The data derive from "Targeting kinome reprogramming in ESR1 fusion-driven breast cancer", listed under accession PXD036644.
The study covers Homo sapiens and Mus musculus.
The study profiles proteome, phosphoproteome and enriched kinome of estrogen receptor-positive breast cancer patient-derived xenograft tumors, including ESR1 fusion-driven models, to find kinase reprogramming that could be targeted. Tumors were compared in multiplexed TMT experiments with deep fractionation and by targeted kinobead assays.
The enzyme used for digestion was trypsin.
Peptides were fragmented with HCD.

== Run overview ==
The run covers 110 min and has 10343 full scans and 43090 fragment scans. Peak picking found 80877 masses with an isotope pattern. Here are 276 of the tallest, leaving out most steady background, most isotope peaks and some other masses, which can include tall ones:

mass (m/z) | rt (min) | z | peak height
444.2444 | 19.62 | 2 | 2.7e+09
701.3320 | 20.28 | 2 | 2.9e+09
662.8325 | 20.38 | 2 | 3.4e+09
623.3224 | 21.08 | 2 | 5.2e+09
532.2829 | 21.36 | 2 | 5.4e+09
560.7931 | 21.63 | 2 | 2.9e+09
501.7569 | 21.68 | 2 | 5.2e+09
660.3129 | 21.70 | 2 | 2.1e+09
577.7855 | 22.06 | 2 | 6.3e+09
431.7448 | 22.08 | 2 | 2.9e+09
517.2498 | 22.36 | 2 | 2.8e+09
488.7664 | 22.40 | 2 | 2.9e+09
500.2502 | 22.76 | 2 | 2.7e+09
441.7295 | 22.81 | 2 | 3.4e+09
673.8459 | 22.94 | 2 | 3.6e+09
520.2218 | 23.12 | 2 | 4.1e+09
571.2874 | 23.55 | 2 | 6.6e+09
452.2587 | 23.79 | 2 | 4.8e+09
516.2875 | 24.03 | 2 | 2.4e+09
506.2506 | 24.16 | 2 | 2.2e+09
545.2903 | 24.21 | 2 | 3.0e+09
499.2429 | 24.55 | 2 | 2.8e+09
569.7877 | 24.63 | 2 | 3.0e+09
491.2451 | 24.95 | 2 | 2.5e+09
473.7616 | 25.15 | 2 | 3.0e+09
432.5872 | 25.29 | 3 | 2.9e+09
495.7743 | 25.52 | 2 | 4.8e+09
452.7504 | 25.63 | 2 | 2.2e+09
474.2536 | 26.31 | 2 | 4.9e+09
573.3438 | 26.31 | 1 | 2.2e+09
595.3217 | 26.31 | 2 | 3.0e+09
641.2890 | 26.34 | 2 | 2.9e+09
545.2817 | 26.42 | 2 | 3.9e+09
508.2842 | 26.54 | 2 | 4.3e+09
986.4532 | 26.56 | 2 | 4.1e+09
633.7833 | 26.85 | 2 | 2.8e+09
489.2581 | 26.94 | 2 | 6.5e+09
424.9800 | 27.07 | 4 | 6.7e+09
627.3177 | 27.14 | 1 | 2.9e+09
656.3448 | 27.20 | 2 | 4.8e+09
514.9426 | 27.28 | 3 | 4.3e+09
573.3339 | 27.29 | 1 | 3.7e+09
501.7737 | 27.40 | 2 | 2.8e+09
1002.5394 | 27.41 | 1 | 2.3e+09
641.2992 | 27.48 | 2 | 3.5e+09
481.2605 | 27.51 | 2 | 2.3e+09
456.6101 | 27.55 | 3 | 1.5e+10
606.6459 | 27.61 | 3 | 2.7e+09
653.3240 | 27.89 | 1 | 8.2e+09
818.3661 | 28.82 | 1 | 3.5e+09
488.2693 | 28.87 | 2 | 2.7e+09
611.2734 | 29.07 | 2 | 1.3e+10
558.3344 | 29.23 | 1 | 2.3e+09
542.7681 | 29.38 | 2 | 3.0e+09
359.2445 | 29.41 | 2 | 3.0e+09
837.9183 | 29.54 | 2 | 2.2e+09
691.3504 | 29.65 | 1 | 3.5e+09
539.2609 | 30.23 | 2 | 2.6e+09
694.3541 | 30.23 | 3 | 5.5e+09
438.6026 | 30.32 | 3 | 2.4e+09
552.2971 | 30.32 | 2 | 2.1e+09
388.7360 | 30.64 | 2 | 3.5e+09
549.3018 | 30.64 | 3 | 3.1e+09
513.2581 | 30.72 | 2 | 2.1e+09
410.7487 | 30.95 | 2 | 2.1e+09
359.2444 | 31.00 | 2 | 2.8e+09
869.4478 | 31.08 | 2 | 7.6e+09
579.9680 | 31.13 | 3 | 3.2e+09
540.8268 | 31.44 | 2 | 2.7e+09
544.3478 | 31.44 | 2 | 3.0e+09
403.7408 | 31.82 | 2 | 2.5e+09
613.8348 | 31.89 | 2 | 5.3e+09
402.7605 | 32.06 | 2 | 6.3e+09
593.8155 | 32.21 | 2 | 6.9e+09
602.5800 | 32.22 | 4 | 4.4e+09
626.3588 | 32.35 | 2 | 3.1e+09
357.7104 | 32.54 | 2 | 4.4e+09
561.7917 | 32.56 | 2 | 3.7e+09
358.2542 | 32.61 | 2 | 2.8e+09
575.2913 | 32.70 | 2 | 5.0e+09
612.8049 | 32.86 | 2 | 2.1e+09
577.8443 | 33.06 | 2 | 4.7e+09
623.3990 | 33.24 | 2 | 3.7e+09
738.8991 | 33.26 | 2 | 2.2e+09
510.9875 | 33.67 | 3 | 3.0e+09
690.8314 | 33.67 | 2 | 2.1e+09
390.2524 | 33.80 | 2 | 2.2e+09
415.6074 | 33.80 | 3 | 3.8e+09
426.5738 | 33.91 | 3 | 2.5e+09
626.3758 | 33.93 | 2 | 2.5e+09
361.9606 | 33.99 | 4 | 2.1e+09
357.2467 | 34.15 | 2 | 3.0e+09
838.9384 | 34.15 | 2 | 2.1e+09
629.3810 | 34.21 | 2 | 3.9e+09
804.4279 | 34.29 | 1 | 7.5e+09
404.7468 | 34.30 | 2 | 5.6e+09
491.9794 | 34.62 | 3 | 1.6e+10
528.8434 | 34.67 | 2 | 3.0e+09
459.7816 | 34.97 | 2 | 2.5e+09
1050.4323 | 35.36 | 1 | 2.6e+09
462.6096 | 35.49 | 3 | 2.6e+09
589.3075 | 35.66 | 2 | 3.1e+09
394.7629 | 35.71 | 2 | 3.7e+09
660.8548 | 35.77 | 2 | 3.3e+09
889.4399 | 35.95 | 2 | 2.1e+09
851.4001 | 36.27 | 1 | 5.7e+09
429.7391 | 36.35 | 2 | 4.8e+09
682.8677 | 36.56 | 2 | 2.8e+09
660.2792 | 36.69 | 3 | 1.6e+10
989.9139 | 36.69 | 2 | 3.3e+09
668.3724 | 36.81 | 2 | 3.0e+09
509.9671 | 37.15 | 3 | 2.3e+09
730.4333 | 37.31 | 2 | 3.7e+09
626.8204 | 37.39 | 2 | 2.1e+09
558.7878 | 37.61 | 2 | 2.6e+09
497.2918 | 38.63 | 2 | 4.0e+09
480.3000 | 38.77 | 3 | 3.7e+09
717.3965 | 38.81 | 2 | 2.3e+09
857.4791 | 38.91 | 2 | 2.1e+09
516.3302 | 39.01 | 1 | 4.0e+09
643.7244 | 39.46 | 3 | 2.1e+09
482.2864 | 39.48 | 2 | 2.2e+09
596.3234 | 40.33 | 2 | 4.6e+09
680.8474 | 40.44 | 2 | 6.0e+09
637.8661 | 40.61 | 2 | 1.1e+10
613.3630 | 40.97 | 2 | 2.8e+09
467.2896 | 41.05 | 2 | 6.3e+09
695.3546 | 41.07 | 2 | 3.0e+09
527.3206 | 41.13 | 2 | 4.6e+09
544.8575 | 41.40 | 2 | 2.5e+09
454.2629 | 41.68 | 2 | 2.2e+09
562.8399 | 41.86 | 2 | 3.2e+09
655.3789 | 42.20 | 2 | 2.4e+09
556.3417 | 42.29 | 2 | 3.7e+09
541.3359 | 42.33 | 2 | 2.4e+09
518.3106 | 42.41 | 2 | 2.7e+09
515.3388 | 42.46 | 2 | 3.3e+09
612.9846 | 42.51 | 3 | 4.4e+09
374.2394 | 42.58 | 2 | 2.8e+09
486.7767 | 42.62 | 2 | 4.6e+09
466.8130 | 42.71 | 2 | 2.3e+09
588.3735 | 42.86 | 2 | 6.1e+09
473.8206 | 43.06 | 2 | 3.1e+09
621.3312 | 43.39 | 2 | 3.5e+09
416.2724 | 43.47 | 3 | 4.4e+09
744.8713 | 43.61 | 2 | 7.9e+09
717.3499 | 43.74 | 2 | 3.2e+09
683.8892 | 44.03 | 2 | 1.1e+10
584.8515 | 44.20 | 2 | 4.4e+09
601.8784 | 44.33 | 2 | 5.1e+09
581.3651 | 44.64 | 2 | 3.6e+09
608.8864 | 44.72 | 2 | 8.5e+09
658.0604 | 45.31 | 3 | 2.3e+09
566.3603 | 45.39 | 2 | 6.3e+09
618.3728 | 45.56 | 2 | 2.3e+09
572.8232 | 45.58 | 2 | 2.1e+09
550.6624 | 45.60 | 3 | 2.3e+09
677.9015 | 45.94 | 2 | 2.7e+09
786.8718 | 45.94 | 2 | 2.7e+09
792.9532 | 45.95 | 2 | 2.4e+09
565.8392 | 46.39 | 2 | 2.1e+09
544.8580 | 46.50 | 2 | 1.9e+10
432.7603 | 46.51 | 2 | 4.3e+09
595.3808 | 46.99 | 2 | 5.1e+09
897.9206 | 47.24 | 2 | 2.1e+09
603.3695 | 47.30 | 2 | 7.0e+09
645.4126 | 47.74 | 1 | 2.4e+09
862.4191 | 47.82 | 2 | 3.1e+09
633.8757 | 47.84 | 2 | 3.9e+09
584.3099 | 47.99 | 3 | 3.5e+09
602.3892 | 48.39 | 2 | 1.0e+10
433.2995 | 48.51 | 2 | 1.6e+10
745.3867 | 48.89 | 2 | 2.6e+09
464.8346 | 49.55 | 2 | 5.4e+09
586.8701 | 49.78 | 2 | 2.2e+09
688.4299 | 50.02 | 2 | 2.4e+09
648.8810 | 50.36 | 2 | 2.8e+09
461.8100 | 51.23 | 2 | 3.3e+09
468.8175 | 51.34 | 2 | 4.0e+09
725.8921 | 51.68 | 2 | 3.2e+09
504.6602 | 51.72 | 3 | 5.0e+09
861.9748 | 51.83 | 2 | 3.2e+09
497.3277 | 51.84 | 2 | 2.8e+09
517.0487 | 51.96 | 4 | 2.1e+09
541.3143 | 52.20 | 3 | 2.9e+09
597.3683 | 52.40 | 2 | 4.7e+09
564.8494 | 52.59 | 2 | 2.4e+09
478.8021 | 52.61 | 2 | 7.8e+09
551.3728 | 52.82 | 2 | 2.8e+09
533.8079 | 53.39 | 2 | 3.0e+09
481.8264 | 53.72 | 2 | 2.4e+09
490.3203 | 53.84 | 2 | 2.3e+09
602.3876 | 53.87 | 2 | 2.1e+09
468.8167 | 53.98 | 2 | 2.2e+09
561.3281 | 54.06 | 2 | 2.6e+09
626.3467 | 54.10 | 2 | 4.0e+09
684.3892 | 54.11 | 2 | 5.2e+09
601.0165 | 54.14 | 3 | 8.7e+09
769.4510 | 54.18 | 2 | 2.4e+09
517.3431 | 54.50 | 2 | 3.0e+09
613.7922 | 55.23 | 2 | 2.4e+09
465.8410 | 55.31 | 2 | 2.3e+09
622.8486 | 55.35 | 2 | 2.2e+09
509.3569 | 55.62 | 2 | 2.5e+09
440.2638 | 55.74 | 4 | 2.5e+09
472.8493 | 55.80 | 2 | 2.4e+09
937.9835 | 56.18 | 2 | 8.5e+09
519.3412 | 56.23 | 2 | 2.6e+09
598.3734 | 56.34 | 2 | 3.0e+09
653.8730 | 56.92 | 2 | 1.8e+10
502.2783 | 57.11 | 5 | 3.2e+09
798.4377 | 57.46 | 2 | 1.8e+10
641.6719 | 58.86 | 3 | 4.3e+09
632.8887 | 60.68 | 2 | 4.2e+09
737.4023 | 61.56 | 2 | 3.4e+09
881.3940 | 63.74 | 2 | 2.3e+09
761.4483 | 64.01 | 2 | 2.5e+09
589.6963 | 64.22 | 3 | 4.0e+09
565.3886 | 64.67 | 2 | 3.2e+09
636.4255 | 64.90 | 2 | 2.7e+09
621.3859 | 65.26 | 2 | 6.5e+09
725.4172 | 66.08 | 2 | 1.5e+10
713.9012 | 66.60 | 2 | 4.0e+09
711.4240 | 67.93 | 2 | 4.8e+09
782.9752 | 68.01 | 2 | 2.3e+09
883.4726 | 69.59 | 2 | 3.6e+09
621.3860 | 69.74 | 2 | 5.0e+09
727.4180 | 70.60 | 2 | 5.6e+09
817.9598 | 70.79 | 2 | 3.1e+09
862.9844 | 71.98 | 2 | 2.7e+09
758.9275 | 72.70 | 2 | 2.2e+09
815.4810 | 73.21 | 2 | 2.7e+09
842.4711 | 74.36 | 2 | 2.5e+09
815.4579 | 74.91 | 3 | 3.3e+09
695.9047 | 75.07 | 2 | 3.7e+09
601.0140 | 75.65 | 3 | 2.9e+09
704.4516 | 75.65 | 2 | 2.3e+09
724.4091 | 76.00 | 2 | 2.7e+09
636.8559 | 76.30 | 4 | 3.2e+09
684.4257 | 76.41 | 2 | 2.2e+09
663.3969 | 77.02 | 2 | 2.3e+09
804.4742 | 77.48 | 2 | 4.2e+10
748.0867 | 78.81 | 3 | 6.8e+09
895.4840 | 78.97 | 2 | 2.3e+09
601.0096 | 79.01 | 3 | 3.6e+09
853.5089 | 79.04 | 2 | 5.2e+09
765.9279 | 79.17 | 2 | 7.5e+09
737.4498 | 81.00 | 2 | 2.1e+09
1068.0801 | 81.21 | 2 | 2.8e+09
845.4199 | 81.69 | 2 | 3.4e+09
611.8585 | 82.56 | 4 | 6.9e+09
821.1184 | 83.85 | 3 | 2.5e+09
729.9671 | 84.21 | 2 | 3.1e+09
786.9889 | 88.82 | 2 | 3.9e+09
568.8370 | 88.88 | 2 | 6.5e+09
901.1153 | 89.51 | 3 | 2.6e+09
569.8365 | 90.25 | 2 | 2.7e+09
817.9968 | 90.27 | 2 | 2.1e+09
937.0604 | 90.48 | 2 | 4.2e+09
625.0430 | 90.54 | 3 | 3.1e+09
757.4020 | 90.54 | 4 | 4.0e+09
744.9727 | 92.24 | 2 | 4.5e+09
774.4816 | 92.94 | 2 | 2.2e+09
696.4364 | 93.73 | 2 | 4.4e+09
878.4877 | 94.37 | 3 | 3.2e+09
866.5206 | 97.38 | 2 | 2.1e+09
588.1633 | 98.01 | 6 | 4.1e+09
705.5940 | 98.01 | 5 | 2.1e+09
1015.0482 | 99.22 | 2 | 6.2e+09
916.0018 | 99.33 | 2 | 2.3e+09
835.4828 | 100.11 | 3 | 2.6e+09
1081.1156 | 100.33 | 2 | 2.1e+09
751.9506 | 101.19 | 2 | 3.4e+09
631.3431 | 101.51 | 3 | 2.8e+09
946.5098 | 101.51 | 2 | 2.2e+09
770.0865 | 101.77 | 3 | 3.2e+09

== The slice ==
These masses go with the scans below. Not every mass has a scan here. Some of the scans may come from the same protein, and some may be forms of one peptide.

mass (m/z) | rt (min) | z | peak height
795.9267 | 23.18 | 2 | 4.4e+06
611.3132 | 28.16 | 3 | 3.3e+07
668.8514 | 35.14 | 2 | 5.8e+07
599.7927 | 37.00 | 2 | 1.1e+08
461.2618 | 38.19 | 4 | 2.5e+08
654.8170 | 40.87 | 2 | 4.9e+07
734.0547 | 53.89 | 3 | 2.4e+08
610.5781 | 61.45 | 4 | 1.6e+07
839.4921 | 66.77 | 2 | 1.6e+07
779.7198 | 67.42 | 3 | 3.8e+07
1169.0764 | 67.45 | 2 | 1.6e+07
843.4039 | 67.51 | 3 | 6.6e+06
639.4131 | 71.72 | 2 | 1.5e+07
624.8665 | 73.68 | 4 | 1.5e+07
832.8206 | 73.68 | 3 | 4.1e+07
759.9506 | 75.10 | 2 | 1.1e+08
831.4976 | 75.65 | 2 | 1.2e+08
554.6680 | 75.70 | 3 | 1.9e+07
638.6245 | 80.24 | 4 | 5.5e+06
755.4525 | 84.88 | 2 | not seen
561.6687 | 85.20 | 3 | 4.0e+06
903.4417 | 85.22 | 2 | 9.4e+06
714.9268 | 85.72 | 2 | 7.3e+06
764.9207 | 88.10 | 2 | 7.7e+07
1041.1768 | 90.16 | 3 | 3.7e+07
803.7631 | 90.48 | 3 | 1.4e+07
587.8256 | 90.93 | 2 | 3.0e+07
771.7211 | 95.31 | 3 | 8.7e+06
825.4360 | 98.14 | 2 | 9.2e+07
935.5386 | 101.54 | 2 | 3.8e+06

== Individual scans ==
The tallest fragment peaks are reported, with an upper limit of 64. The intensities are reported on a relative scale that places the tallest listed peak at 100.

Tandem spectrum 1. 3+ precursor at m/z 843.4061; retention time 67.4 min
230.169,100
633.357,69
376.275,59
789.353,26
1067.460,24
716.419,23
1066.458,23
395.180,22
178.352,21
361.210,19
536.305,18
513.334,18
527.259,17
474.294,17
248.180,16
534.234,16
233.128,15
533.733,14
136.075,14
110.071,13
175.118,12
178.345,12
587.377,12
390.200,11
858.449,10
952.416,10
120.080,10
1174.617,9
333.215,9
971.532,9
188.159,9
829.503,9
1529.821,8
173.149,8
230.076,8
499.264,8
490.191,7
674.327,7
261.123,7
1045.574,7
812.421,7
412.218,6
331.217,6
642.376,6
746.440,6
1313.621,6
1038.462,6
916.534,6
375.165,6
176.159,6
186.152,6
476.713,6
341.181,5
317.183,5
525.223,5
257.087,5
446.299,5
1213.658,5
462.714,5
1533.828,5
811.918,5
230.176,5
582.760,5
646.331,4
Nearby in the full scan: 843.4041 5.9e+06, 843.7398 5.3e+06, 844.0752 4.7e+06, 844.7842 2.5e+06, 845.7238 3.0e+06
What each peak is: 376.28 is y1, 536.31 is y2, 633.36 is y3, 317.18 is y3++, 746.44 is y4, 390.20 is b1, 527.26 is b2, 674.33 is b3, 789.35 is b4, 395.18 is b4++, 952.42 is b5, 476.71 is b5++, 1066.46 is b6, 533.73 is b6++, 525.22 is b6-NH3++, 499.26 is a2, 646.33 is a3, 1038.46 is a6, 230.08 is internal ND, 233.13 is internal PY-CO, 261.12 is internal PY, 375.17 is internal YNP, 490.19 is internal DYNP, 110.07 is imm H, 120.08 is imm F, 136.08 is imm Y, 230.17 is intact tag, 534.23 is b6++ isotope, 1067.46 is b6 isotope
Top hit: (+229.16)-C(+57.02)HFDYNPYNDNLIPC(+57.02)K(+229.16)
Assignment confidence: 0.99
Not ruled out: none in contention

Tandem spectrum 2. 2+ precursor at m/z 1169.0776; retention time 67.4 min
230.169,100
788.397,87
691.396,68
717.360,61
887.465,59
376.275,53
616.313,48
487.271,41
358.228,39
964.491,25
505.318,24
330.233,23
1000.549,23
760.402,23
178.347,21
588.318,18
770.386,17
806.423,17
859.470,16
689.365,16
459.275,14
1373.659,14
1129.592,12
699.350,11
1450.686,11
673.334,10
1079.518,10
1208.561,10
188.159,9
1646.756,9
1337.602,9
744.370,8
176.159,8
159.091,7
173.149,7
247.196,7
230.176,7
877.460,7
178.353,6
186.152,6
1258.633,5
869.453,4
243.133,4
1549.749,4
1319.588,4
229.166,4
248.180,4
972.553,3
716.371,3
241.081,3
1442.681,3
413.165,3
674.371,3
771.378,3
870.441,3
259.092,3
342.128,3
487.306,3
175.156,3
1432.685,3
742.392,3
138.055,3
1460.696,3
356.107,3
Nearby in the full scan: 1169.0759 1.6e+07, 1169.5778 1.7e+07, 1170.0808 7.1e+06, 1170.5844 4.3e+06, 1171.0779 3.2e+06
What each peak is: 376.28 is y1, 505.32 is y2, 691.40 is y3, 806.42 is y4, 877.46 is y5, 964.49 is y6, 1079.52 is y7, 1208.56 is y8, 1337.60 is y9, 1450.69 is y10, 1549.75 is y11, 358.23 is b1, 487.27 is b2, 616.31 is b3, 717.36 is b4, 788.40 is b5, 887.47 is b6, 1000.55 is b7, 1129.59 is b8, 1258.63 is b9, 1373.66 is b10, 1460.70 is b11, 1646.76 is b13, 487.31 is y2-H2O, 674.37 is y3-NH3, 1319.59 is y9-H2O, 1432.69 is y10-H2O, 699.35 is b4-H2O, 770.39 is b5-H2O, 771.38 is b5-NH3, 869.45 is b6-H2O, 870.44 is b6-NH3, 1442.68 is b11-H2O, 330.23 is a1, 459.28 is a2, 588.32 is a3, 689.37 is a4, 760.40 is a5, 859.47 is a6, 972.55 is a7, 241.08 is internal EE-H2O, 243.13 is internal LE, 259.09 is internal EE, 159.09 is imm W, 230.17 is intact tag
Top hit: (+229.16)-QEETAVLEEDSADWEK(+229.16)
Assignment confidence: 0.99
Not ruled out: none in contention

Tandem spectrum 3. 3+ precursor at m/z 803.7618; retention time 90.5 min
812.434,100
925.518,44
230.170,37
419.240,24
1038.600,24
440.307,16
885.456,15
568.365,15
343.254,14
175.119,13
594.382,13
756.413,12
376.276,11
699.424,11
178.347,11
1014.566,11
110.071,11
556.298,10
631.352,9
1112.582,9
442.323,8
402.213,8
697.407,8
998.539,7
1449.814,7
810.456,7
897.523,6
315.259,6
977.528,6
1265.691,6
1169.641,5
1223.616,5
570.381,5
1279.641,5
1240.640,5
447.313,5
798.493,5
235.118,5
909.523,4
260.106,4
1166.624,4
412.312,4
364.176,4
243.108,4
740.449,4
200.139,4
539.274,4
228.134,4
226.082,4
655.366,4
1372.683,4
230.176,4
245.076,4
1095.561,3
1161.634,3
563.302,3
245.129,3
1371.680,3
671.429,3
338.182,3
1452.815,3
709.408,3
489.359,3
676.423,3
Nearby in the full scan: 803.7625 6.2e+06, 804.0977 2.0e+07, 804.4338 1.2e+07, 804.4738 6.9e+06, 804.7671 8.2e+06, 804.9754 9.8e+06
What each peak is: 175.12 is y1, 419.24 is y3, 556.30 is y4, 655.37 is y5, 756.41 is y6, 885.46 is y7, 998.54 is y8, 1112.58 is y9, 1240.64 is y10, 1371.68 is y11, 440.31 is b2, 568.37 is b3, 697.41 is b4, 812.43 is b5, 925.52 is b6, 1038.60 is b7, 1169.64 is b8, 402.21 is y3-NH3, 539.27 is y4-NH3, 1095.56 is y9-NH3, 1223.62 is y10-NH3, 412.31 is a2, 897.52 is a6, 200.14 is internal NI-CO, 228.13 is internal NI, 235.12 is internal HP, 243.11 is internal QN, 245.08 is internal ED, 245.13 is internal PF, 260.11 is internal MQ, 338.18 is internal TVH, 110.07 is imm H, 230.17 is intact tag, 1372.68 is y11 isotope
Top hit: (+229.16)-PLQEDILMQNIETVHPFR
Assignment confidence: 0.99
Not ruled out: none in contention

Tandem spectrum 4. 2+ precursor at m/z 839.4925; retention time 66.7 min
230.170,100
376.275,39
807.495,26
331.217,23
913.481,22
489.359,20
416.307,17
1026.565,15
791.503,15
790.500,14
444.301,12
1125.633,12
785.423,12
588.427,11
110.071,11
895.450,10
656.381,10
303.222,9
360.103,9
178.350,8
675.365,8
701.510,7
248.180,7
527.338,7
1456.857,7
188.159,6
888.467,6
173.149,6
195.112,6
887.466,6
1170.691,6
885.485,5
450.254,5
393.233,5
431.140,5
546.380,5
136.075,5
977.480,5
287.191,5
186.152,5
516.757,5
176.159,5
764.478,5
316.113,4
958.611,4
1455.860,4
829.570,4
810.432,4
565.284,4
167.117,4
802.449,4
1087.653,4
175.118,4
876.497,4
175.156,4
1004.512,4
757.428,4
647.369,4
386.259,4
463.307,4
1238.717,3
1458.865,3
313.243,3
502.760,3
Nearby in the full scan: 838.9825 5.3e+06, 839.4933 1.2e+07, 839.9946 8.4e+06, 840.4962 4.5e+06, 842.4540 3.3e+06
What each peak is: 376.28 is y1, 489.36 is y2, 588.43 is y3, 701.51 is y4, 829.57 is y5, 958.61 is y6, 1087.65 is y7, 331.22 is b1, 444.30 is b2, 977.48 is b6, 1170.69 is y8-CH4SO, 527.34 is b3-CH4SO, 656.38 is b4-CH4SO, 785.42 is b5-CH4SO, 913.48 is b6-CH4SO, 1026.57 is b7-CH4SO, 1125.63 is b8-CH4SO, 1238.72 is b9-CH4SO, 303.22 is a1, 416.31 is a2, 807.50 is prec-CH4SO++, 230.17 is intact tag
Top hit: (+229.16)-TIM(+15.99)EEQLVLK(+229.16)
Assignment confidence: 0.99
Not ruled out: none in contention

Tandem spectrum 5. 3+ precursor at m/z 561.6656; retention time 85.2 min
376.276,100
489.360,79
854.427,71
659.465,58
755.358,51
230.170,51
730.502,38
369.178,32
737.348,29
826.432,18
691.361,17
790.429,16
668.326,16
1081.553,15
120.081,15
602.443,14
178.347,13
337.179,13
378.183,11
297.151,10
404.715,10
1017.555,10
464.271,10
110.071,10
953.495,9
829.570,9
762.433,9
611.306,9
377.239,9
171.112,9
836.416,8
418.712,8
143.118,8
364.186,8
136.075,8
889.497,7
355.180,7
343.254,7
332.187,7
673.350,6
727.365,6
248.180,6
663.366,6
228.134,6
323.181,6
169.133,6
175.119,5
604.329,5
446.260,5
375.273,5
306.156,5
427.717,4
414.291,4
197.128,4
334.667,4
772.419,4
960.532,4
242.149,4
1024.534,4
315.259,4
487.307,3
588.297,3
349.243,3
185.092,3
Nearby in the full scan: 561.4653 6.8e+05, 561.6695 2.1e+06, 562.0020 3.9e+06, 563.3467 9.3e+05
What each peak is: 376.28 is y1, 489.36 is y2, 602.44 is y3, 659.47 is y4, 730.50 is y5, 829.57 is y6, 377.24 is b1, 464.27 is b2, 611.31 is b3, 668.33 is b4, 755.36 is b5, 854.43 is b6, 953.50 is b7, 1024.53 is b8, 1081.55 is b9, 446.26 is b2-H2O, 604.33 is b4-CH4SO, 691.36 is b5-CH4SO, 737.35 is b5-H2O, 790.43 is b6-CH4SO, 836.42 is b6-H2O, 889.50 is b7-CH4SO, 960.53 is b8-CH4SO, 1017.56 is b9-CH4SO, 349.24 is a1, 727.37 is a5, 826.43 is a6, 143.12 is internal VA-CO, 171.11 is internal VA, 228.13 is internal VAG, 242.15 is internal AGL, 120.08 is imm F, 230.17 is intact tag
Top hit: (+229.16)-FSM(+15.99)GSVVAGLLK(+229.16)
Assignment confidence: 0.99
Not ruled out: none in contention

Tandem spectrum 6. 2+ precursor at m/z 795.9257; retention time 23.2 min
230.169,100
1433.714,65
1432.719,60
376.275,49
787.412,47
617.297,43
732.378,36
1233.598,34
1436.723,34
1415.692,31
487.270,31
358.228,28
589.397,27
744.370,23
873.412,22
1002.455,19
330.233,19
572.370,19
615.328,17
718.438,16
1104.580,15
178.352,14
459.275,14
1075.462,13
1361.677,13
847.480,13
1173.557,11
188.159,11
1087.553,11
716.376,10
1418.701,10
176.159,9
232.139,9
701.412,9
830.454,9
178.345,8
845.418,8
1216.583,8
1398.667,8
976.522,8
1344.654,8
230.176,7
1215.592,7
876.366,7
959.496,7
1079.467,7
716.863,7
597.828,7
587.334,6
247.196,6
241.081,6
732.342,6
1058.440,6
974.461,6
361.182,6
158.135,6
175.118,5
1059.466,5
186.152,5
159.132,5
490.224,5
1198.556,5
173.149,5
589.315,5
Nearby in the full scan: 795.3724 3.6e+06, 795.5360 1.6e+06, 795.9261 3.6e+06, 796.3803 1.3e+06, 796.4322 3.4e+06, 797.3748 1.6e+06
What each peak is: 376.28 is y1, 589.40 is y3, 718.44 is y4, 847.48 is y5, 976.52 is y6, 1104.58 is y7, 358.23 is b1, 487.27 is b2, 615.33 is b3, 744.37 is b4, 873.41 is b5, 1002.46 is b6, 1059.47 is b7, 572.37 is y3-NH3, 701.41 is y4-NH3, 830.45 is y5-NH3, 959.50 is y6-NH3, 1087.55 is y7-NH3, 1198.56 is b8-NH3, 330.23 is a1, 459.28 is a2, 587.33 is a3, 716.38 is a4, 845.42 is a5, 974.46 is a6, 787.41 is prec-NH3++, 230.17 is intact tag
Top hit: (+229.16)-QEQEEEGRK(+229.16)
Assignment confidence: 0.99
Not ruled out: none in contention

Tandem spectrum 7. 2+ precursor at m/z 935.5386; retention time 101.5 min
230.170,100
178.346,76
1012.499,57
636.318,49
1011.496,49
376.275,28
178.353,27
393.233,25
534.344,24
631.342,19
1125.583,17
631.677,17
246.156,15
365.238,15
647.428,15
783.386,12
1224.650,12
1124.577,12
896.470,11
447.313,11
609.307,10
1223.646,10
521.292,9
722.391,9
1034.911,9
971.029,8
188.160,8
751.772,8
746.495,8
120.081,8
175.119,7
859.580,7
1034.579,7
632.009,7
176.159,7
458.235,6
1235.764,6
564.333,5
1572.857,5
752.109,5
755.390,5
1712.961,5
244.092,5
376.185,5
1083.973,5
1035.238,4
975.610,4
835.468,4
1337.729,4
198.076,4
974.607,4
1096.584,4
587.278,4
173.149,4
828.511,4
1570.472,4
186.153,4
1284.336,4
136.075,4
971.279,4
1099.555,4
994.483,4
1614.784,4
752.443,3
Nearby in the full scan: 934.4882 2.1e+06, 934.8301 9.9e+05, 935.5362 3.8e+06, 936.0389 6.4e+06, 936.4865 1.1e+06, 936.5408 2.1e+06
What each peak is: 376.28 is y1, 447.31 is y2, 534.34 is y3, 647.43 is y4, 746.50 is y5, 859.58 is y6, 974.61 is y7, 393.23 is b1, 521.29 is b2, 636.32 is b3, 783.39 is b4, 896.47 is b5, 1011.50 is b6, 1124.58 is b7, 1223.65 is b8, 365.24 is a1, 755.39 is a4, 1096.58 is a7, 376.19 is internal DFL, 120.08 is imm F, 136.08 is imm Y, 230.17 is intact tag, 975.61 is y7 isotope, 1012.50 is b6 isotope, 1224.65 is b8 isotope
Top hit: (+229.16)-YQDFLDIVLSAK(+229.16)
Assignment confidence: 0.99
Not ruled out: none in contention

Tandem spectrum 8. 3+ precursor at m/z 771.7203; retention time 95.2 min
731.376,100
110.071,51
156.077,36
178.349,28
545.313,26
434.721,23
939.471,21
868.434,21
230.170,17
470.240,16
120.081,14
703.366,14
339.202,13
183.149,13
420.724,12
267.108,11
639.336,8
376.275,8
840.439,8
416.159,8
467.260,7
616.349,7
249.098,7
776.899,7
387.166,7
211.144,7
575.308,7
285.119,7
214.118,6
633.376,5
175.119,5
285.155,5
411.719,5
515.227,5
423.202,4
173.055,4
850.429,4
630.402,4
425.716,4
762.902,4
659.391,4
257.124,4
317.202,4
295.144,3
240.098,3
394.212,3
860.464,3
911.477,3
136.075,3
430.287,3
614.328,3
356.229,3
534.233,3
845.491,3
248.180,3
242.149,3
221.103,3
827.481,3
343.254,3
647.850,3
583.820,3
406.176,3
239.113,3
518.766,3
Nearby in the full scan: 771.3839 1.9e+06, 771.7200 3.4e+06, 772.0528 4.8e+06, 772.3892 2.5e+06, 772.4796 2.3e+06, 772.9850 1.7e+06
What each peak is: 156.08 is y1, 285.12 is y2, 416.16 is y3, 515.23 is y4, 317.20 is b1, 430.29 is b2, 545.31 is b3, 616.35 is b4, 731.38 is b5, 868.43 is b6, 434.72 is b6++, 939.47 is b7, 470.24 is b7++, 518.77 is b8++, 575.31 is b9++, 639.34 is b10++, 703.37 is b11++, 776.90 is b12++, 850.43 is b13++, 267.11 is y2-H2O, 425.72 is b6-H2O++, 840.44 is a6, 911.48 is a7, 183.15 is internal PL-CO, 211.14 is internal PL, 242.15 is internal LQ, 257.12 is internal QQ, 295.14 is internal FF, 339.20 is internal PLQ, 394.21 is internal FFV, 423.20 is internal QFF, 467.26 is internal PLQQ, 614.33 is internal PLQQF, 110.07 is imm H, 120.08 is imm F, 230.17 is intact tag
Top hit: (+229.16)-SLDADHAPLQQFFVVMEH
Assignment confidence: 0.99
Not ruled out: none in contention

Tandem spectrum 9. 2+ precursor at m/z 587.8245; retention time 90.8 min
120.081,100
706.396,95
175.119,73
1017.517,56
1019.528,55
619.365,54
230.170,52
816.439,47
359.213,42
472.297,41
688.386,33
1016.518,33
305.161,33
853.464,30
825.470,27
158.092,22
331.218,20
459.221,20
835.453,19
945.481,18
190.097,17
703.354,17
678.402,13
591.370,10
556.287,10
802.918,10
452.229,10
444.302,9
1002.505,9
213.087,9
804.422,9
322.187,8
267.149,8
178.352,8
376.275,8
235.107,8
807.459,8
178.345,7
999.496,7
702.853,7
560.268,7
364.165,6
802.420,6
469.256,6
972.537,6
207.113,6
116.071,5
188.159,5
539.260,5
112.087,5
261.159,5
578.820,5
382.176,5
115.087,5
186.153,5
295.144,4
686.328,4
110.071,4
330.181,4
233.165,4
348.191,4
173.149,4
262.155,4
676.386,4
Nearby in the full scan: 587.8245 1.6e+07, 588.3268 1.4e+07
What each peak is: 175.12 is y1, 322.19 is y2, 469.26 is y3, 556.29 is y4, 703.35 is y5, 816.44 is y6, 359.21 is b1, 472.30 is b2, 619.37 is b3, 706.40 is b4, 853.46 is b5, 158.09 is y1-NH3, 305.16 is y2-NH3, 452.23 is y3-NH3, 539.26 is y4-NH3, 686.33 is y5-NH3, 688.39 is b4-H2O, 835.45 is b5-H2O, 331.22 is a1, 444.30 is a2, 591.37 is a3, 678.40 is a4, 825.47 is a5, 578.82 is prec-H2O++, 207.11 is internal FS-CO, 233.17 is internal LF-CO, 235.11 is internal FS, 261.16 is internal LF, 267.15 is internal FF-CO, 295.14 is internal FF, 330.18 is internal LFS-H2O, 348.19 is internal LFS, 364.17 is internal FSF-H2O, 382.18 is internal FSF, 112.09 is imm R-NH3, 120.08 is imm F, 230.17 is intact tag
Top hit: (+229.16)-ELFSFFR
Assignment confidence: 0.99
Not ruled out: none in contention

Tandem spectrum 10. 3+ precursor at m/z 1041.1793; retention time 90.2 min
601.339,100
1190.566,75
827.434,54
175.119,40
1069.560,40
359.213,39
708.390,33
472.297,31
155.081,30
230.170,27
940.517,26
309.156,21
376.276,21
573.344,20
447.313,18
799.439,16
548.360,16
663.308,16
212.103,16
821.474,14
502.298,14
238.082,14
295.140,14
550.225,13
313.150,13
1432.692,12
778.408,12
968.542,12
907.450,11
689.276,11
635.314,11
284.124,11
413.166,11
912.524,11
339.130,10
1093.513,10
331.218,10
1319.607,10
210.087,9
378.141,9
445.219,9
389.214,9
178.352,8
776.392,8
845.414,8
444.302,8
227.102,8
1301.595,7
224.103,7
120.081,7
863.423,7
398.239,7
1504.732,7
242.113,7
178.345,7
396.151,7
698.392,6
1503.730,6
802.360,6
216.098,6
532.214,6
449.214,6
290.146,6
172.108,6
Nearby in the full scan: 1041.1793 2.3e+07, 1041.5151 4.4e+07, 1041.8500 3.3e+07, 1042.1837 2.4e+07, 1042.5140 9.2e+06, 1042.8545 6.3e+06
What each peak is: 175.12 is y1, 290.15 is y2, 389.21 is y3, 502.30 is y4, 778.41 is y6, 907.45 is y7, 1093.51 is y9, 1190.57 is y10, 1319.61 is y11, 1432.69 is y12, 1503.73 is y13, 359.21 is b1, 472.30 is b2, 601.34 is b3, 698.39 is b4, 827.43 is b5, 940.52 is b6, 1069.56 is b7, 445.22 is y7-H2O++, 1301.60 is y11-H2O, 331.22 is a1, 444.30 is a2, 573.34 is a3, 799.44 is a5, 912.52 is a6, 155.08 is internal PG, 212.10 is internal GPG, 216.10 is internal GSA, 224.10 is internal PGS-H2O, 227.10 is internal EP, 242.11 is internal PGS, 284.12 is internal EPG, 309.16 is internal PGPG, 313.15 is internal PGSA, 413.17 is internal EPGE, 689.28 is internal PGEEFE, 120.08 is imm F, 230.17 is intact tag, 1504.73 is y13 isotope
Top hit: (+229.16)-ELEPELEPGPGPGSALEPGEEFEIVDR
Assignment confidence: 0.99
Not ruled out: none in contention

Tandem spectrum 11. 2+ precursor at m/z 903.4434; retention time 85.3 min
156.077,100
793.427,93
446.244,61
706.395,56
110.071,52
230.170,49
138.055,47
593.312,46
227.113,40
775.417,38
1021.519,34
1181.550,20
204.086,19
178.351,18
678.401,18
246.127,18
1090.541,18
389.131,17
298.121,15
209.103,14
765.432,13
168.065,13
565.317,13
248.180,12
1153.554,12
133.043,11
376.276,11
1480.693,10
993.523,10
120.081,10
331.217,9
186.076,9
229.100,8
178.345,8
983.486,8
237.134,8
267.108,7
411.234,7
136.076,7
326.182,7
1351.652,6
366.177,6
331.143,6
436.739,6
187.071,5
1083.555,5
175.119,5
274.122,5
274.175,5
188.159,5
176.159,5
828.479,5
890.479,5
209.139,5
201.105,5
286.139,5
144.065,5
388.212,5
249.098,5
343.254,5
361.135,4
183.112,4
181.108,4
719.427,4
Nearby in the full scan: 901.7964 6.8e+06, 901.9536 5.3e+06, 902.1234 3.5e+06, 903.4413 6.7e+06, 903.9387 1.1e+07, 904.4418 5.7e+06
What each peak is: 156.08 is y1, 227.11 is y2, 326.18 is y3, 331.22 is b1, 446.24 is b2, 593.31 is b3, 706.40 is b4, 793.43 is b5, 890.48 is b6, 1021.52 is b7, 1181.55 is b8, 1351.65 is b10, 1480.69 is b11, 209.10 is y2-H2O, 775.42 is b5-H2O, 565.32 is a3, 678.40 is a4, 765.43 is a5, 993.52 is a7, 1153.55 is a8, 187.07 is internal GE, 201.11 is internal PM-CO, 229.10 is internal PM, 246.13 is internal C(+57.02)I-CO, 274.12 is internal C(+57.02)I, 286.14 is internal GEV, 331.14 is internal C(+57.02)IG, 389.13 is internal PMC(+57.02), 110.07 is imm H, 120.08 is imm F, 133.04 is imm C(cam), 230.17 is intact tag
Top hit: (+229.16)-TDFLSPMC(+57.02)IGEVAH
Assignment confidence: 0.99
Not ruled out: none in contention

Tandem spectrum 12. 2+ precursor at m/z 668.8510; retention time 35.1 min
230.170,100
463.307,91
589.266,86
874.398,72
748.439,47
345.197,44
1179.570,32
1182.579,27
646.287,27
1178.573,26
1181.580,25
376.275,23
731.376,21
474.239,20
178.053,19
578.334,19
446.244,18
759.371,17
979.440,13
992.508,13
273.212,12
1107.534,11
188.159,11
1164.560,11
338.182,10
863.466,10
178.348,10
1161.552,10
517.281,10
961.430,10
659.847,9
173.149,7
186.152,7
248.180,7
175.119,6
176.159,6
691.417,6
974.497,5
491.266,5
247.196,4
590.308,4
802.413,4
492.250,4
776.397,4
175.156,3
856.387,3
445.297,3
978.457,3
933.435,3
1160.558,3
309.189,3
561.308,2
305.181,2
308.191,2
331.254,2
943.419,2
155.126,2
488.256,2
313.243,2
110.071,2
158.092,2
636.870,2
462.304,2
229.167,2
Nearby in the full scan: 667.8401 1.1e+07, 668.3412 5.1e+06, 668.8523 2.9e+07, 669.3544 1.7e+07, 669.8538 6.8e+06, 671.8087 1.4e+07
What each peak is: 376.28 is y1, 463.31 is y2, 578.33 is y3, 691.42 is y4, 748.44 is y5, 863.47 is y6, 992.51 is y7, 345.20 is b1, 474.24 is b2, 589.27 is b3, 646.29 is b4, 759.37 is b5, 874.40 is b6, 961.43 is b7, 445.30 is y2-H2O, 561.31 is y3-NH3, 974.50 is y7-H2O, 856.39 is b6-H2O, 943.42 is b7-H2O, 446.24 is a2, 731.38 is a5, 933.44 is a7, 659.85 is prec-H2O++, 230.17 is intact tag
Top hit: (+229.16)-DEDGLDSK(+229.16)
Assignment confidence: 0.99
Not ruled out: none in contention

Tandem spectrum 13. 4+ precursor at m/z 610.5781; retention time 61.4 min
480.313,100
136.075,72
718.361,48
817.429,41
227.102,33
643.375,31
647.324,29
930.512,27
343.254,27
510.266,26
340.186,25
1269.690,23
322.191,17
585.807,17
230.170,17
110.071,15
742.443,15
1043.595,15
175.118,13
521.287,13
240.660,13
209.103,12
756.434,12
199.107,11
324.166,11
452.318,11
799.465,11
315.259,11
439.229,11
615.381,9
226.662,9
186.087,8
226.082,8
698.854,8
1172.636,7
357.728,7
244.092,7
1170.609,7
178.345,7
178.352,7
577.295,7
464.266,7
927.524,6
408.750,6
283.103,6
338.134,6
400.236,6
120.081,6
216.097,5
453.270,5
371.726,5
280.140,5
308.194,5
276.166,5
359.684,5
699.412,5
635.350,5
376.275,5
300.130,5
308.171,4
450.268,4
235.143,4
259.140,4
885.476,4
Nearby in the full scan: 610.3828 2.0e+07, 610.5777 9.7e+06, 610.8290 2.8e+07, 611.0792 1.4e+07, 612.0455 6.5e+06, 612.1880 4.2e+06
What each peak is: 175.12 is y1, 276.17 is y2, 439.23 is y3, 510.27 is y4, 647.32 is y5, 324.17 is y5++, 718.36 is y6, 359.68 is y6++, 817.43 is y7, 930.51 is y8, 1043.60 is y9, 1172.64 is y10, 1269.69 is y11, 635.35 is y11++, 343.25 is b1, 480.31 is b2, 240.66 is b2++, 643.38 is b3, 322.19 is b3++, 742.44 is b4, 371.73 is b4++, 799.47 is b5, 400.24 is b5++, 927.52 is b6, 464.27 is b6++, 521.29 is b7++, 1170.61 is b8, 585.81 is b8++, 698.85 is b10++, 259.14 is y2-NH3, 577.30 is b8-NH3++, 315.26 is a1, 452.32 is a2, 615.38 is a3, 186.09 is internal GQ, 199.11 is internal EP-CO, 209.10 is internal AH, 216.10 is internal NE-CO, 226.08 is internal NE-H2O, 227.10 is internal EP, 244.09 is internal NE, 280.14 is internal AHA, 300.13 is internal GQN, 308.17 is internal VAH, 340.19 is internal PEL, 453.27 is internal PELL, 110.07 is imm H, 136.08 is imm Y, 230.17 is intact tag
Top hit: (+229.16)-IHYVGQNEPELLVAHAYTR
Assignment confidence: 0.99
Not ruled out: none in contention

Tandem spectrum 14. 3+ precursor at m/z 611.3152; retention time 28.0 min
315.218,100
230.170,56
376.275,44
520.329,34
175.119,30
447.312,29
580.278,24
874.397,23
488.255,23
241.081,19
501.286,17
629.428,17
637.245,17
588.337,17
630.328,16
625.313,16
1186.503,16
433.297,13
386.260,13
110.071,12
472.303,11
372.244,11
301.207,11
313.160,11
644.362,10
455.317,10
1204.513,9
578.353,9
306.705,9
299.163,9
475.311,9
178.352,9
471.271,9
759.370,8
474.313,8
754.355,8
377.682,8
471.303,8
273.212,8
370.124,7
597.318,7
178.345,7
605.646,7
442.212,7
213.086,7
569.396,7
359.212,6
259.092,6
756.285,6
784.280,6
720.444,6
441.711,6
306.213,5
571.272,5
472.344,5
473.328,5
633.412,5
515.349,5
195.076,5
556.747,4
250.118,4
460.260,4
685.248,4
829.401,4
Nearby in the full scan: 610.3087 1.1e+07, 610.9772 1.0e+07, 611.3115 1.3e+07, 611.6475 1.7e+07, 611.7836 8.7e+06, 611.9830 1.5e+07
What each peak is: 376.28 is y1, 433.30 is y2, 520.33 is y3, 633.41 is y4, 720.44 is y5, 359.21 is b1, 488.26 is b2, 625.31 is b3, 313.16 is b3++, 754.36 is b4, 377.68 is b4++, 441.71 is b5++, 460.26 is a2, 597.32 is a3, 110.07 is imm H, 230.17 is intact tag, 442.21 is b5++ isotope
Top hit: (+229.16)-EEHEQNDSISGK(+229.16) at M+1
Assignment confidence: 0.98
Not ruled out: none in contention

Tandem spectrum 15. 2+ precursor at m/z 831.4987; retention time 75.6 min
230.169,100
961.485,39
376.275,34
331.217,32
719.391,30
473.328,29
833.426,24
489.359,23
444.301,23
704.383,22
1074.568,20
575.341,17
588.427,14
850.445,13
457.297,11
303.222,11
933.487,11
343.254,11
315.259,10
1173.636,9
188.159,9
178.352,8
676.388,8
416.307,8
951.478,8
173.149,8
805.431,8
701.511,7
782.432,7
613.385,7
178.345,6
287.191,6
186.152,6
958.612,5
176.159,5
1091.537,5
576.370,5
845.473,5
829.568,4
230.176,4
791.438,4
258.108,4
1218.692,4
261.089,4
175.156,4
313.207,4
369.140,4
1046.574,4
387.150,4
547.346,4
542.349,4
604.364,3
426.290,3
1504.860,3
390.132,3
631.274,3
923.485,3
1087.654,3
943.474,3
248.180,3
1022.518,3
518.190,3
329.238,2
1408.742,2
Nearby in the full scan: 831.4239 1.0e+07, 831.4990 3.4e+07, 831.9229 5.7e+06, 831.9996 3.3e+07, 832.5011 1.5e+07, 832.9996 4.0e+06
Relative to scan 4, the neutral mass is about 15.99 Da lighter. Recurring here: scan 4's b2, y1, y2, y3, y4, y5, y6 and y7. Moved by the same mass: scan 4's b6 to 961.49.
What each peak is: 376.28 is y1, 489.36 is y2, 588.43 is y3, 701.51 is y4, 829.57 is y5, 958.61 is y6, 1087.65 is y7, 1218.69 is y8, 331.22 is b1, 444.30 is b2, 575.34 is b3, 704.38 is b4, 833.43 is b5, 961.49 is b6, 1074.57 is b7, 1173.64 is b8, 426.29 is b2-H2O, 943.47 is b6-H2O, 303.22 is a1, 416.31 is a2, 547.35 is a3, 676.39 is a4, 805.43 is a5, 933.49 is a6, 1046.57 is a7, 258.11 is internal EQ, 261.09 is internal ME, 369.14 is internal EEQ-H2O, 387.15 is internal EEQ, 390.13 is internal MEE, 518.19 is internal MEEQ, 230.17 is intact tag
Top hit: (+229.16)-TIMEEQLVLK(+229.16)
Assignment confidence: 0.99
Not ruled out: none in contention

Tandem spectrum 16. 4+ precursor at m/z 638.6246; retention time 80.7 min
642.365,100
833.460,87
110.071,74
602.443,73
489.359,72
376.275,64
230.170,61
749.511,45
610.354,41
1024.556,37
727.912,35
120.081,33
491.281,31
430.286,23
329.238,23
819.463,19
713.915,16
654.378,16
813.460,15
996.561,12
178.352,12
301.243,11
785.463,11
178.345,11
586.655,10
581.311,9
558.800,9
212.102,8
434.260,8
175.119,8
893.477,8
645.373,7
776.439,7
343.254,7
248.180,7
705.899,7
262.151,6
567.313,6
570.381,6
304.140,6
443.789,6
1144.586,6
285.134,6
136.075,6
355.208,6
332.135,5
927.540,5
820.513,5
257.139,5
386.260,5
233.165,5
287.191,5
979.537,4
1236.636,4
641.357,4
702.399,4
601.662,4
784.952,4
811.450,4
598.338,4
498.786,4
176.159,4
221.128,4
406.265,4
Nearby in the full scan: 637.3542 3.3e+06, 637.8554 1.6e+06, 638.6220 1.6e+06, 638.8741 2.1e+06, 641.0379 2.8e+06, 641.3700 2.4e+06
What each peak is: 376.28 is y1, 489.36 is y2, 602.44 is y3, 749.51 is y4, 443.79 is y5++, 329.24 is b1, 430.29 is b2, 642.37 is b4, 996.56 is b7, 498.79 is b7++, 654.38 is b10++, 727.91 is b11++, 776.44 is b12++, 833.46 is b13++, 601.66 is b14+++, 979.54 is b7-NH3, 645.37 is b10-H2O++, 893.48 is b14-NH3++, 301.24 is a1, 212.10 is internal PN, 257.14 is internal HF-CO, 285.13 is internal HF, 355.21 is internal PTR, 110.07 is imm H, 120.08 is imm F, 230.17 is intact tag
Top hit: (+229.16)-VTPDPTRPLTFPNHFILK(+229.16)
Assignment confidence: 0.99
Not ruled out: none in contention

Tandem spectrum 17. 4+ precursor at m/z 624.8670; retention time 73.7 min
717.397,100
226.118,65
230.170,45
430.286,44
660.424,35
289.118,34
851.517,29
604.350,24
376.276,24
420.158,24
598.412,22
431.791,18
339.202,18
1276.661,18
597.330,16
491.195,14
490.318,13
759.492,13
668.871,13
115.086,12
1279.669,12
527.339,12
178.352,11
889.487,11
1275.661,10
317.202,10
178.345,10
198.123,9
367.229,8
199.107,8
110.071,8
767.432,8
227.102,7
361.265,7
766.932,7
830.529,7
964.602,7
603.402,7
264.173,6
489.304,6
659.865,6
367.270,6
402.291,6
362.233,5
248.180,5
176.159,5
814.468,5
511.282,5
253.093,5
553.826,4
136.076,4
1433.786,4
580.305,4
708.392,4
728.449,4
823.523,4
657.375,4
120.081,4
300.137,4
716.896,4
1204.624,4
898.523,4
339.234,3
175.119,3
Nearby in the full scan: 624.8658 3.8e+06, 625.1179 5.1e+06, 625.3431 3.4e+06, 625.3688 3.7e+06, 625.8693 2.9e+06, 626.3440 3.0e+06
What each peak is: 376.28 is y1, 367.27 is y2++, 431.79 is y3++, 489.30 is y4++, 553.83 is y5++, 604.35 is y6++, 668.87 is y7++, 1433.79 is y8, 717.40 is y8++, 766.93 is y9++, 657.38 is y13+++, 317.20 is b1, 430.29 is b2, 527.34 is b3, 851.52 is b6, 964.60 is b7, 659.87 is y7-H2O++, 708.39 is y8-H2O++, 814.47 is y10-H2O++, 402.29 is a2, 823.52 is a6, 339.20 is internal PQL, 230.17 is intact tag, 767.43 is y9++ isotope
Top hit: (+229.16)-SLPVPQLVPETEDEK(+229.16)K(+229.16)
Assignment confidence: 0.99
Not ruled out: none in contention

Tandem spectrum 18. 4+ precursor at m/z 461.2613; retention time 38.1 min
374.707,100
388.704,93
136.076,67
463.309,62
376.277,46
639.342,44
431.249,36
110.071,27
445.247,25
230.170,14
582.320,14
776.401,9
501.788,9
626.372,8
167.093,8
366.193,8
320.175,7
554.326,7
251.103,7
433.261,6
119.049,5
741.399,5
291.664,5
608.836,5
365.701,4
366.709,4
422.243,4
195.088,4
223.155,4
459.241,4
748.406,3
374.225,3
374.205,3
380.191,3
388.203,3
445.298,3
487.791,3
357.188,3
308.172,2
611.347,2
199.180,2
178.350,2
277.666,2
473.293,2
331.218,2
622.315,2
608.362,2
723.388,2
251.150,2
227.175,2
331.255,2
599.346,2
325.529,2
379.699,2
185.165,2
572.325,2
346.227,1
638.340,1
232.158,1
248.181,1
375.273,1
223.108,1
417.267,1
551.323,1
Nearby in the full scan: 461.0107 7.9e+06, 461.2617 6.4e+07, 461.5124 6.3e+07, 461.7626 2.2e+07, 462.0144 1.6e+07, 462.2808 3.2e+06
What each peak is: -
Top hit: unknown

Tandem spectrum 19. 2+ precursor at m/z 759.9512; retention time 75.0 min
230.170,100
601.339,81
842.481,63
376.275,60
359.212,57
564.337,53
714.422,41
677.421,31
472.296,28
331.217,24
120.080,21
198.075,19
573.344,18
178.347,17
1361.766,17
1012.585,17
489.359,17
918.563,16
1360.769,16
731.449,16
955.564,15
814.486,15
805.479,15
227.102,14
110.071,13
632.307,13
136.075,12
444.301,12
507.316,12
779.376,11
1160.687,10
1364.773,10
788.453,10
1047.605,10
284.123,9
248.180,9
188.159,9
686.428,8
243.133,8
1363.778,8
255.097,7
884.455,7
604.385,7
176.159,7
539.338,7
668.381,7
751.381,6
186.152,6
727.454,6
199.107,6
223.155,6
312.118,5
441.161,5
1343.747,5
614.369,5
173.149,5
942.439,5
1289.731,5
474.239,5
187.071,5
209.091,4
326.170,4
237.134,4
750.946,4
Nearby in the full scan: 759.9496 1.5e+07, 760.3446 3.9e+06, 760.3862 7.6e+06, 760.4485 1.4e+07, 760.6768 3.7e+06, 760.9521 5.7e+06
What each peak is: 376.28 is y1, 507.32 is y2, 564.34 is y3, 677.42 is y4, 805.48 is y5, 918.56 is y6, 1047.61 is y7, 1160.69 is y8, 359.21 is b1, 472.30 is b2, 601.34 is b3, 714.42 is b4, 842.48 is b5, 955.56 is b6, 1012.59 is b7, 788.45 is y5-NH3, 331.22 is a1, 444.30 is a2, 573.34 is a3, 686.43 is a4, 814.49 is a5, 750.95 is prec-H2O++, 243.13 is internal LE, 230.17 is intact tag
Top hit: (+229.16)-ELELQIGMK(+229.16)
Assignment confidence: 0.99
Not ruled out: none in contention

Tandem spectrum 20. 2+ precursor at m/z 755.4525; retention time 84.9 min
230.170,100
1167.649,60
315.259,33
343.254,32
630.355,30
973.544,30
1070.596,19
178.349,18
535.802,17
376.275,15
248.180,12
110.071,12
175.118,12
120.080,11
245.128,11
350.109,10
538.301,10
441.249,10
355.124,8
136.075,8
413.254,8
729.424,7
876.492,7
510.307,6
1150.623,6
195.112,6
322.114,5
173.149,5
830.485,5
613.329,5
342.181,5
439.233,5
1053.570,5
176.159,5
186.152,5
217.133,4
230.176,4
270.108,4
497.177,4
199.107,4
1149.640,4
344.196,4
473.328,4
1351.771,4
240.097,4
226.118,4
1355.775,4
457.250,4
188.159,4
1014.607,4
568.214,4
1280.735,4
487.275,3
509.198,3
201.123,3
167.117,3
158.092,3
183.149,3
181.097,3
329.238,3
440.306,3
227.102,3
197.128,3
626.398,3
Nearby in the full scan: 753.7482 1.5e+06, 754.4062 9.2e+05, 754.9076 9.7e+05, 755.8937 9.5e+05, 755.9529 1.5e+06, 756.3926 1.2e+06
What each peak is: 175.12 is y1, 630.36 is y6, 729.42 is y7, 876.49 is y8, 973.54 is y9, 487.28 is y9++, 1070.60 is y10, 535.80 is y10++, 1167.65 is y11, 343.25 is b1, 440.31 is b2, 158.09 is y1-NH3, 613.33 is y6-NH3, 1053.57 is y10-NH3, 1149.64 is y11-H2O, 1150.62 is y11-NH3, 315.26 is a1, 167.12 is internal PP-CO, 181.10 is internal PT-H2O, 195.11 is internal PP, 197.13 is internal VP, 199.11 is internal PT, 201.12 is internal LS, 217.13 is internal PF-CO, 245.13 is internal PF, 342.18 is internal PPF, 344.20 is internal PFV, 439.23 is internal PPPF, 441.25 is internal PPFV, 538.30 is internal PPPFV, 120.08 is imm F, 230.17 is intact tag
Top hit: (+229.16)-LPPPFVPTLSGR
Assignment confidence: 0.99
Not ruled out: none in contention

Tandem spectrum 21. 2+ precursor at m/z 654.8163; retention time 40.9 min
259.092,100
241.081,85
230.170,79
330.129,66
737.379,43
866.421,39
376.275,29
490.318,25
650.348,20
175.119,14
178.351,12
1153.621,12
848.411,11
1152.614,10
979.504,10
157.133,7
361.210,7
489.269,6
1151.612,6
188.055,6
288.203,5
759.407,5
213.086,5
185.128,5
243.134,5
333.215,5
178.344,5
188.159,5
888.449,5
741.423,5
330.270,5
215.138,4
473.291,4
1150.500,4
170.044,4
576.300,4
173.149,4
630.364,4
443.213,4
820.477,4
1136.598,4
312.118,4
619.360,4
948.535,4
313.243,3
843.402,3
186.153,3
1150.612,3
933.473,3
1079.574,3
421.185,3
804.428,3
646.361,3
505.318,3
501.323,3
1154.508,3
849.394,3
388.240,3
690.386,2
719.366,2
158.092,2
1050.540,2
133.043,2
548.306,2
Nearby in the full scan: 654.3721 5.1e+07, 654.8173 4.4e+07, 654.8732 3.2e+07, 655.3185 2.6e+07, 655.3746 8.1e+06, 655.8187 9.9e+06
What each peak is: 175.12 is y1, 421.19 is y3, 388.24 is b2, 501.32 is b3, 630.36 is b4, 759.41 is b5, 888.45 is b6, 158.09 is y1-NH3, 230.17 is intact tag
Top hit: (+229.16)-SALEEEMDR
Assignment confidence: 0.70
Not ruled out: none in contention

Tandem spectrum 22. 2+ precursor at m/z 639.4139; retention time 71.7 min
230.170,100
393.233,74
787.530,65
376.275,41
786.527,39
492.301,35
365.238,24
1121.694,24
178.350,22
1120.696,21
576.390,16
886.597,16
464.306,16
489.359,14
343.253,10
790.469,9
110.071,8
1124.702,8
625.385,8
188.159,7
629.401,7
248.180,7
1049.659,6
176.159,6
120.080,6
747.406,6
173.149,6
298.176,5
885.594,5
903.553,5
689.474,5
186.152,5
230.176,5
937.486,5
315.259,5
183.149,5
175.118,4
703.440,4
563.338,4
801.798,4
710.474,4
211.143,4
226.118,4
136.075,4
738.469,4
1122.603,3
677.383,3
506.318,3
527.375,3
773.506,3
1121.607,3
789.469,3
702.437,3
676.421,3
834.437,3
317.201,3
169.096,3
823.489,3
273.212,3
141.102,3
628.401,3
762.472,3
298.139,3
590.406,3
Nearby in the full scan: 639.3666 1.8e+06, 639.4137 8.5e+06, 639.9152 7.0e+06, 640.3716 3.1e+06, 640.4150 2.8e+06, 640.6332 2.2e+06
What each peak is: 376.28 is y1, 489.36 is y2, 576.39 is y3, 689.47 is y4, 786.53 is y5, 885.59 is y6, 393.23 is b1, 492.30 is b2, 702.44 is b4, 789.47 is b5, 365.24 is a1, 464.31 is a2, 298.18 is internal PLS, 136.08 is imm Y, 230.17 is intact tag
Top hit: (+229.16)-YVPLSLK(+229.16)
Assignment confidence: 0.99
Not ruled out: none in contention

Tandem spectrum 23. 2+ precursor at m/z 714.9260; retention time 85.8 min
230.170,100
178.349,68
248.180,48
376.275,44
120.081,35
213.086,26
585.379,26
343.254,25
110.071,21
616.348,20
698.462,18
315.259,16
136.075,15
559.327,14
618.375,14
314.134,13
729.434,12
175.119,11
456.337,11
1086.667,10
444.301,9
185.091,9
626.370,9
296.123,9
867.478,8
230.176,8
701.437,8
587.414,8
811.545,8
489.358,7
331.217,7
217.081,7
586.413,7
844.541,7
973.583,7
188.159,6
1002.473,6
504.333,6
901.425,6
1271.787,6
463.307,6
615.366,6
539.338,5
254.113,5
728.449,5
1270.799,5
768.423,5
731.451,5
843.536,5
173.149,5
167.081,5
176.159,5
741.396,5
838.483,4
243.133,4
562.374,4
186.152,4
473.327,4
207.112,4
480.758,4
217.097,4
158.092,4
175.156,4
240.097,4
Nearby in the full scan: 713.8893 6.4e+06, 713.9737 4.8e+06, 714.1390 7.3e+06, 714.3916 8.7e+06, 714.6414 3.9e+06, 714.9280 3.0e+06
What each peak is: 376.28 is y1, 463.31 is y2, 562.37 is y3, 838.48 is y5, 343.25 is b1, 444.30 is b2, 867.48 is b5, 315.26 is a1, 120.08 is imm F, 230.17 is intact tag
Top hit: (+229.16)-LTFFEVSK(+229.16)
Assignment confidence: 0.99
Not ruled out: none in contention

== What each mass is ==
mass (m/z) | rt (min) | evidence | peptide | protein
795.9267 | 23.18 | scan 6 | (+229.16)-QEQEEEGRK(+229.16) | ACOT7
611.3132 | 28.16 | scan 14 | (+229.16)-EEHEQNDSISGK(+229.16) at M+1 | PHF3
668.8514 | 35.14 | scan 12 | (+229.16)-DEDGLDSK(+229.16) | PHF3
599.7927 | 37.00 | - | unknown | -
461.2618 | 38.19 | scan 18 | unknown | -
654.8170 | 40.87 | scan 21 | (+229.16)-SALEEEMDR (uncertain) | Hmox2, if the peptide is right
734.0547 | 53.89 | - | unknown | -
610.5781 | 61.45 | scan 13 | (+229.16)-IHYVGQNEPELLVAHAYTR | Hmox2
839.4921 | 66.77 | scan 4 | (+229.16)-TIM(+15.99)EEQLVLK(+229.16) | ACAD9
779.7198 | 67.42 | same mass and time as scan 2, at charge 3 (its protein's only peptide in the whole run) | (+229.16)-QEETAVLEEDSADWEK(+229.16) | SYAP1 (rests on one peptide)
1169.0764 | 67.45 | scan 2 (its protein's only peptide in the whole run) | (+229.16)-QEETAVLEEDSADWEK(+229.16) | SYAP1 (rests on one peptide)
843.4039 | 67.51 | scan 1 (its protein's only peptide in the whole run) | (+229.16)-C(+57.02)HFDYNPYNDNLIPC(+57.02)K(+229.16) | PALS2 (rests on one peptide)
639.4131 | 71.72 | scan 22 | (+229.16)-YVPLSLK(+229.16) | ACOT7
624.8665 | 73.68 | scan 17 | (+229.16)-SLPVPQLVPETEDEK(+229.16)K(+229.16) | ACOT7
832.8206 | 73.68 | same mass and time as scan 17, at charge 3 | (+229.16)-SLPVPQLVPETEDEK(+229.16)K(+229.16) | ACOT7
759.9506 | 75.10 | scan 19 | (+229.16)-ELELQIGMK(+229.16) | RUFY1
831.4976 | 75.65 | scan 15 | (+229.16)-TIMEEQLVLK(+229.16) | ACAD9
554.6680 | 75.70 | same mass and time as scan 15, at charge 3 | (+229.16)-TIMEEQLVLK(+229.16) | ACAD9
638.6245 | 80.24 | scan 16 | (+229.16)-VTPDPTRPLTFPNHFILK(+229.16) | CYP4X1
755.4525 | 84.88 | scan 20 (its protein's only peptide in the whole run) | (+229.16)-LPPPFVPTLSGR | PKN1 (rests on one peptide)
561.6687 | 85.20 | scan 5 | (+229.16)-FSM(+15.99)GSVVAGLLK(+229.16) | ACAD9
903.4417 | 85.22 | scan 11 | (+229.16)-TDFLSPMC(+57.02)IGEVAH | ACOT7
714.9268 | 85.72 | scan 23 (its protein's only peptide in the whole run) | (+229.16)-LTFFEVSK(+229.16) | Aim2 (rests on one peptide)
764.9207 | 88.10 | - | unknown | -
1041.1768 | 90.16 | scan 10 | (+229.16)-ELEPELEPGPGPGSALEPGEEFEIVDR | RUFY1
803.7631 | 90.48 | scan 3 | (+229.16)-PLQEDILMQNIETVHPFR | PHF3
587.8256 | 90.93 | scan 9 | (+229.16)-ELFSFFR | PHF3
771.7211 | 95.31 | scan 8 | (+229.16)-SLDADHAPLQQFFVVMEH | RUFY1
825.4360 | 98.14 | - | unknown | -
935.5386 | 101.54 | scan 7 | (+229.16)-YQDFLDIVLSAK(+229.16) | CYP4X1

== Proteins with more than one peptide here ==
- Scans 3, 9, 12 and 14: 4 peptides of PHD finger protein 3 (PHF3, Q92576, Homo sapiens). These scans cover residues 230-237, 292-303, 965-971 and 1738-1755 of its 2039 residues.
- Scans 4, 5 and 15: 2 peptides of Complex I assembly factor ACAD9, mitochondrial (ACAD9, Q9H845, Homo sapiens). These scans cover residues 305-316 and 522-531 of its 621 residues.
- Scans 6, 11, 17 and 22: 4 peptides of Cytosolic acyl coenzyme A thioester hydrolase (ACOT7, O00154, Homo sapiens). These scans cover residues 110-123, 162-168, 184-192 and 341-356 of its 380 residues.
- Scans 7 and 16: 2 peptides of Cytochrome P450 4X1 (CYP4X1, Q8N118, Homo sapiens). These scans cover residues 283-294 and 477-494 of its 509 residues.
- Scans 8, 10 and 19: 3 peptides of RUN and FYVE domain-containing protein 1 (RUFY1, Q96T51, Homo sapiens). These scans cover residues 15-41, 137-154 and 420-428 of its 708 residues.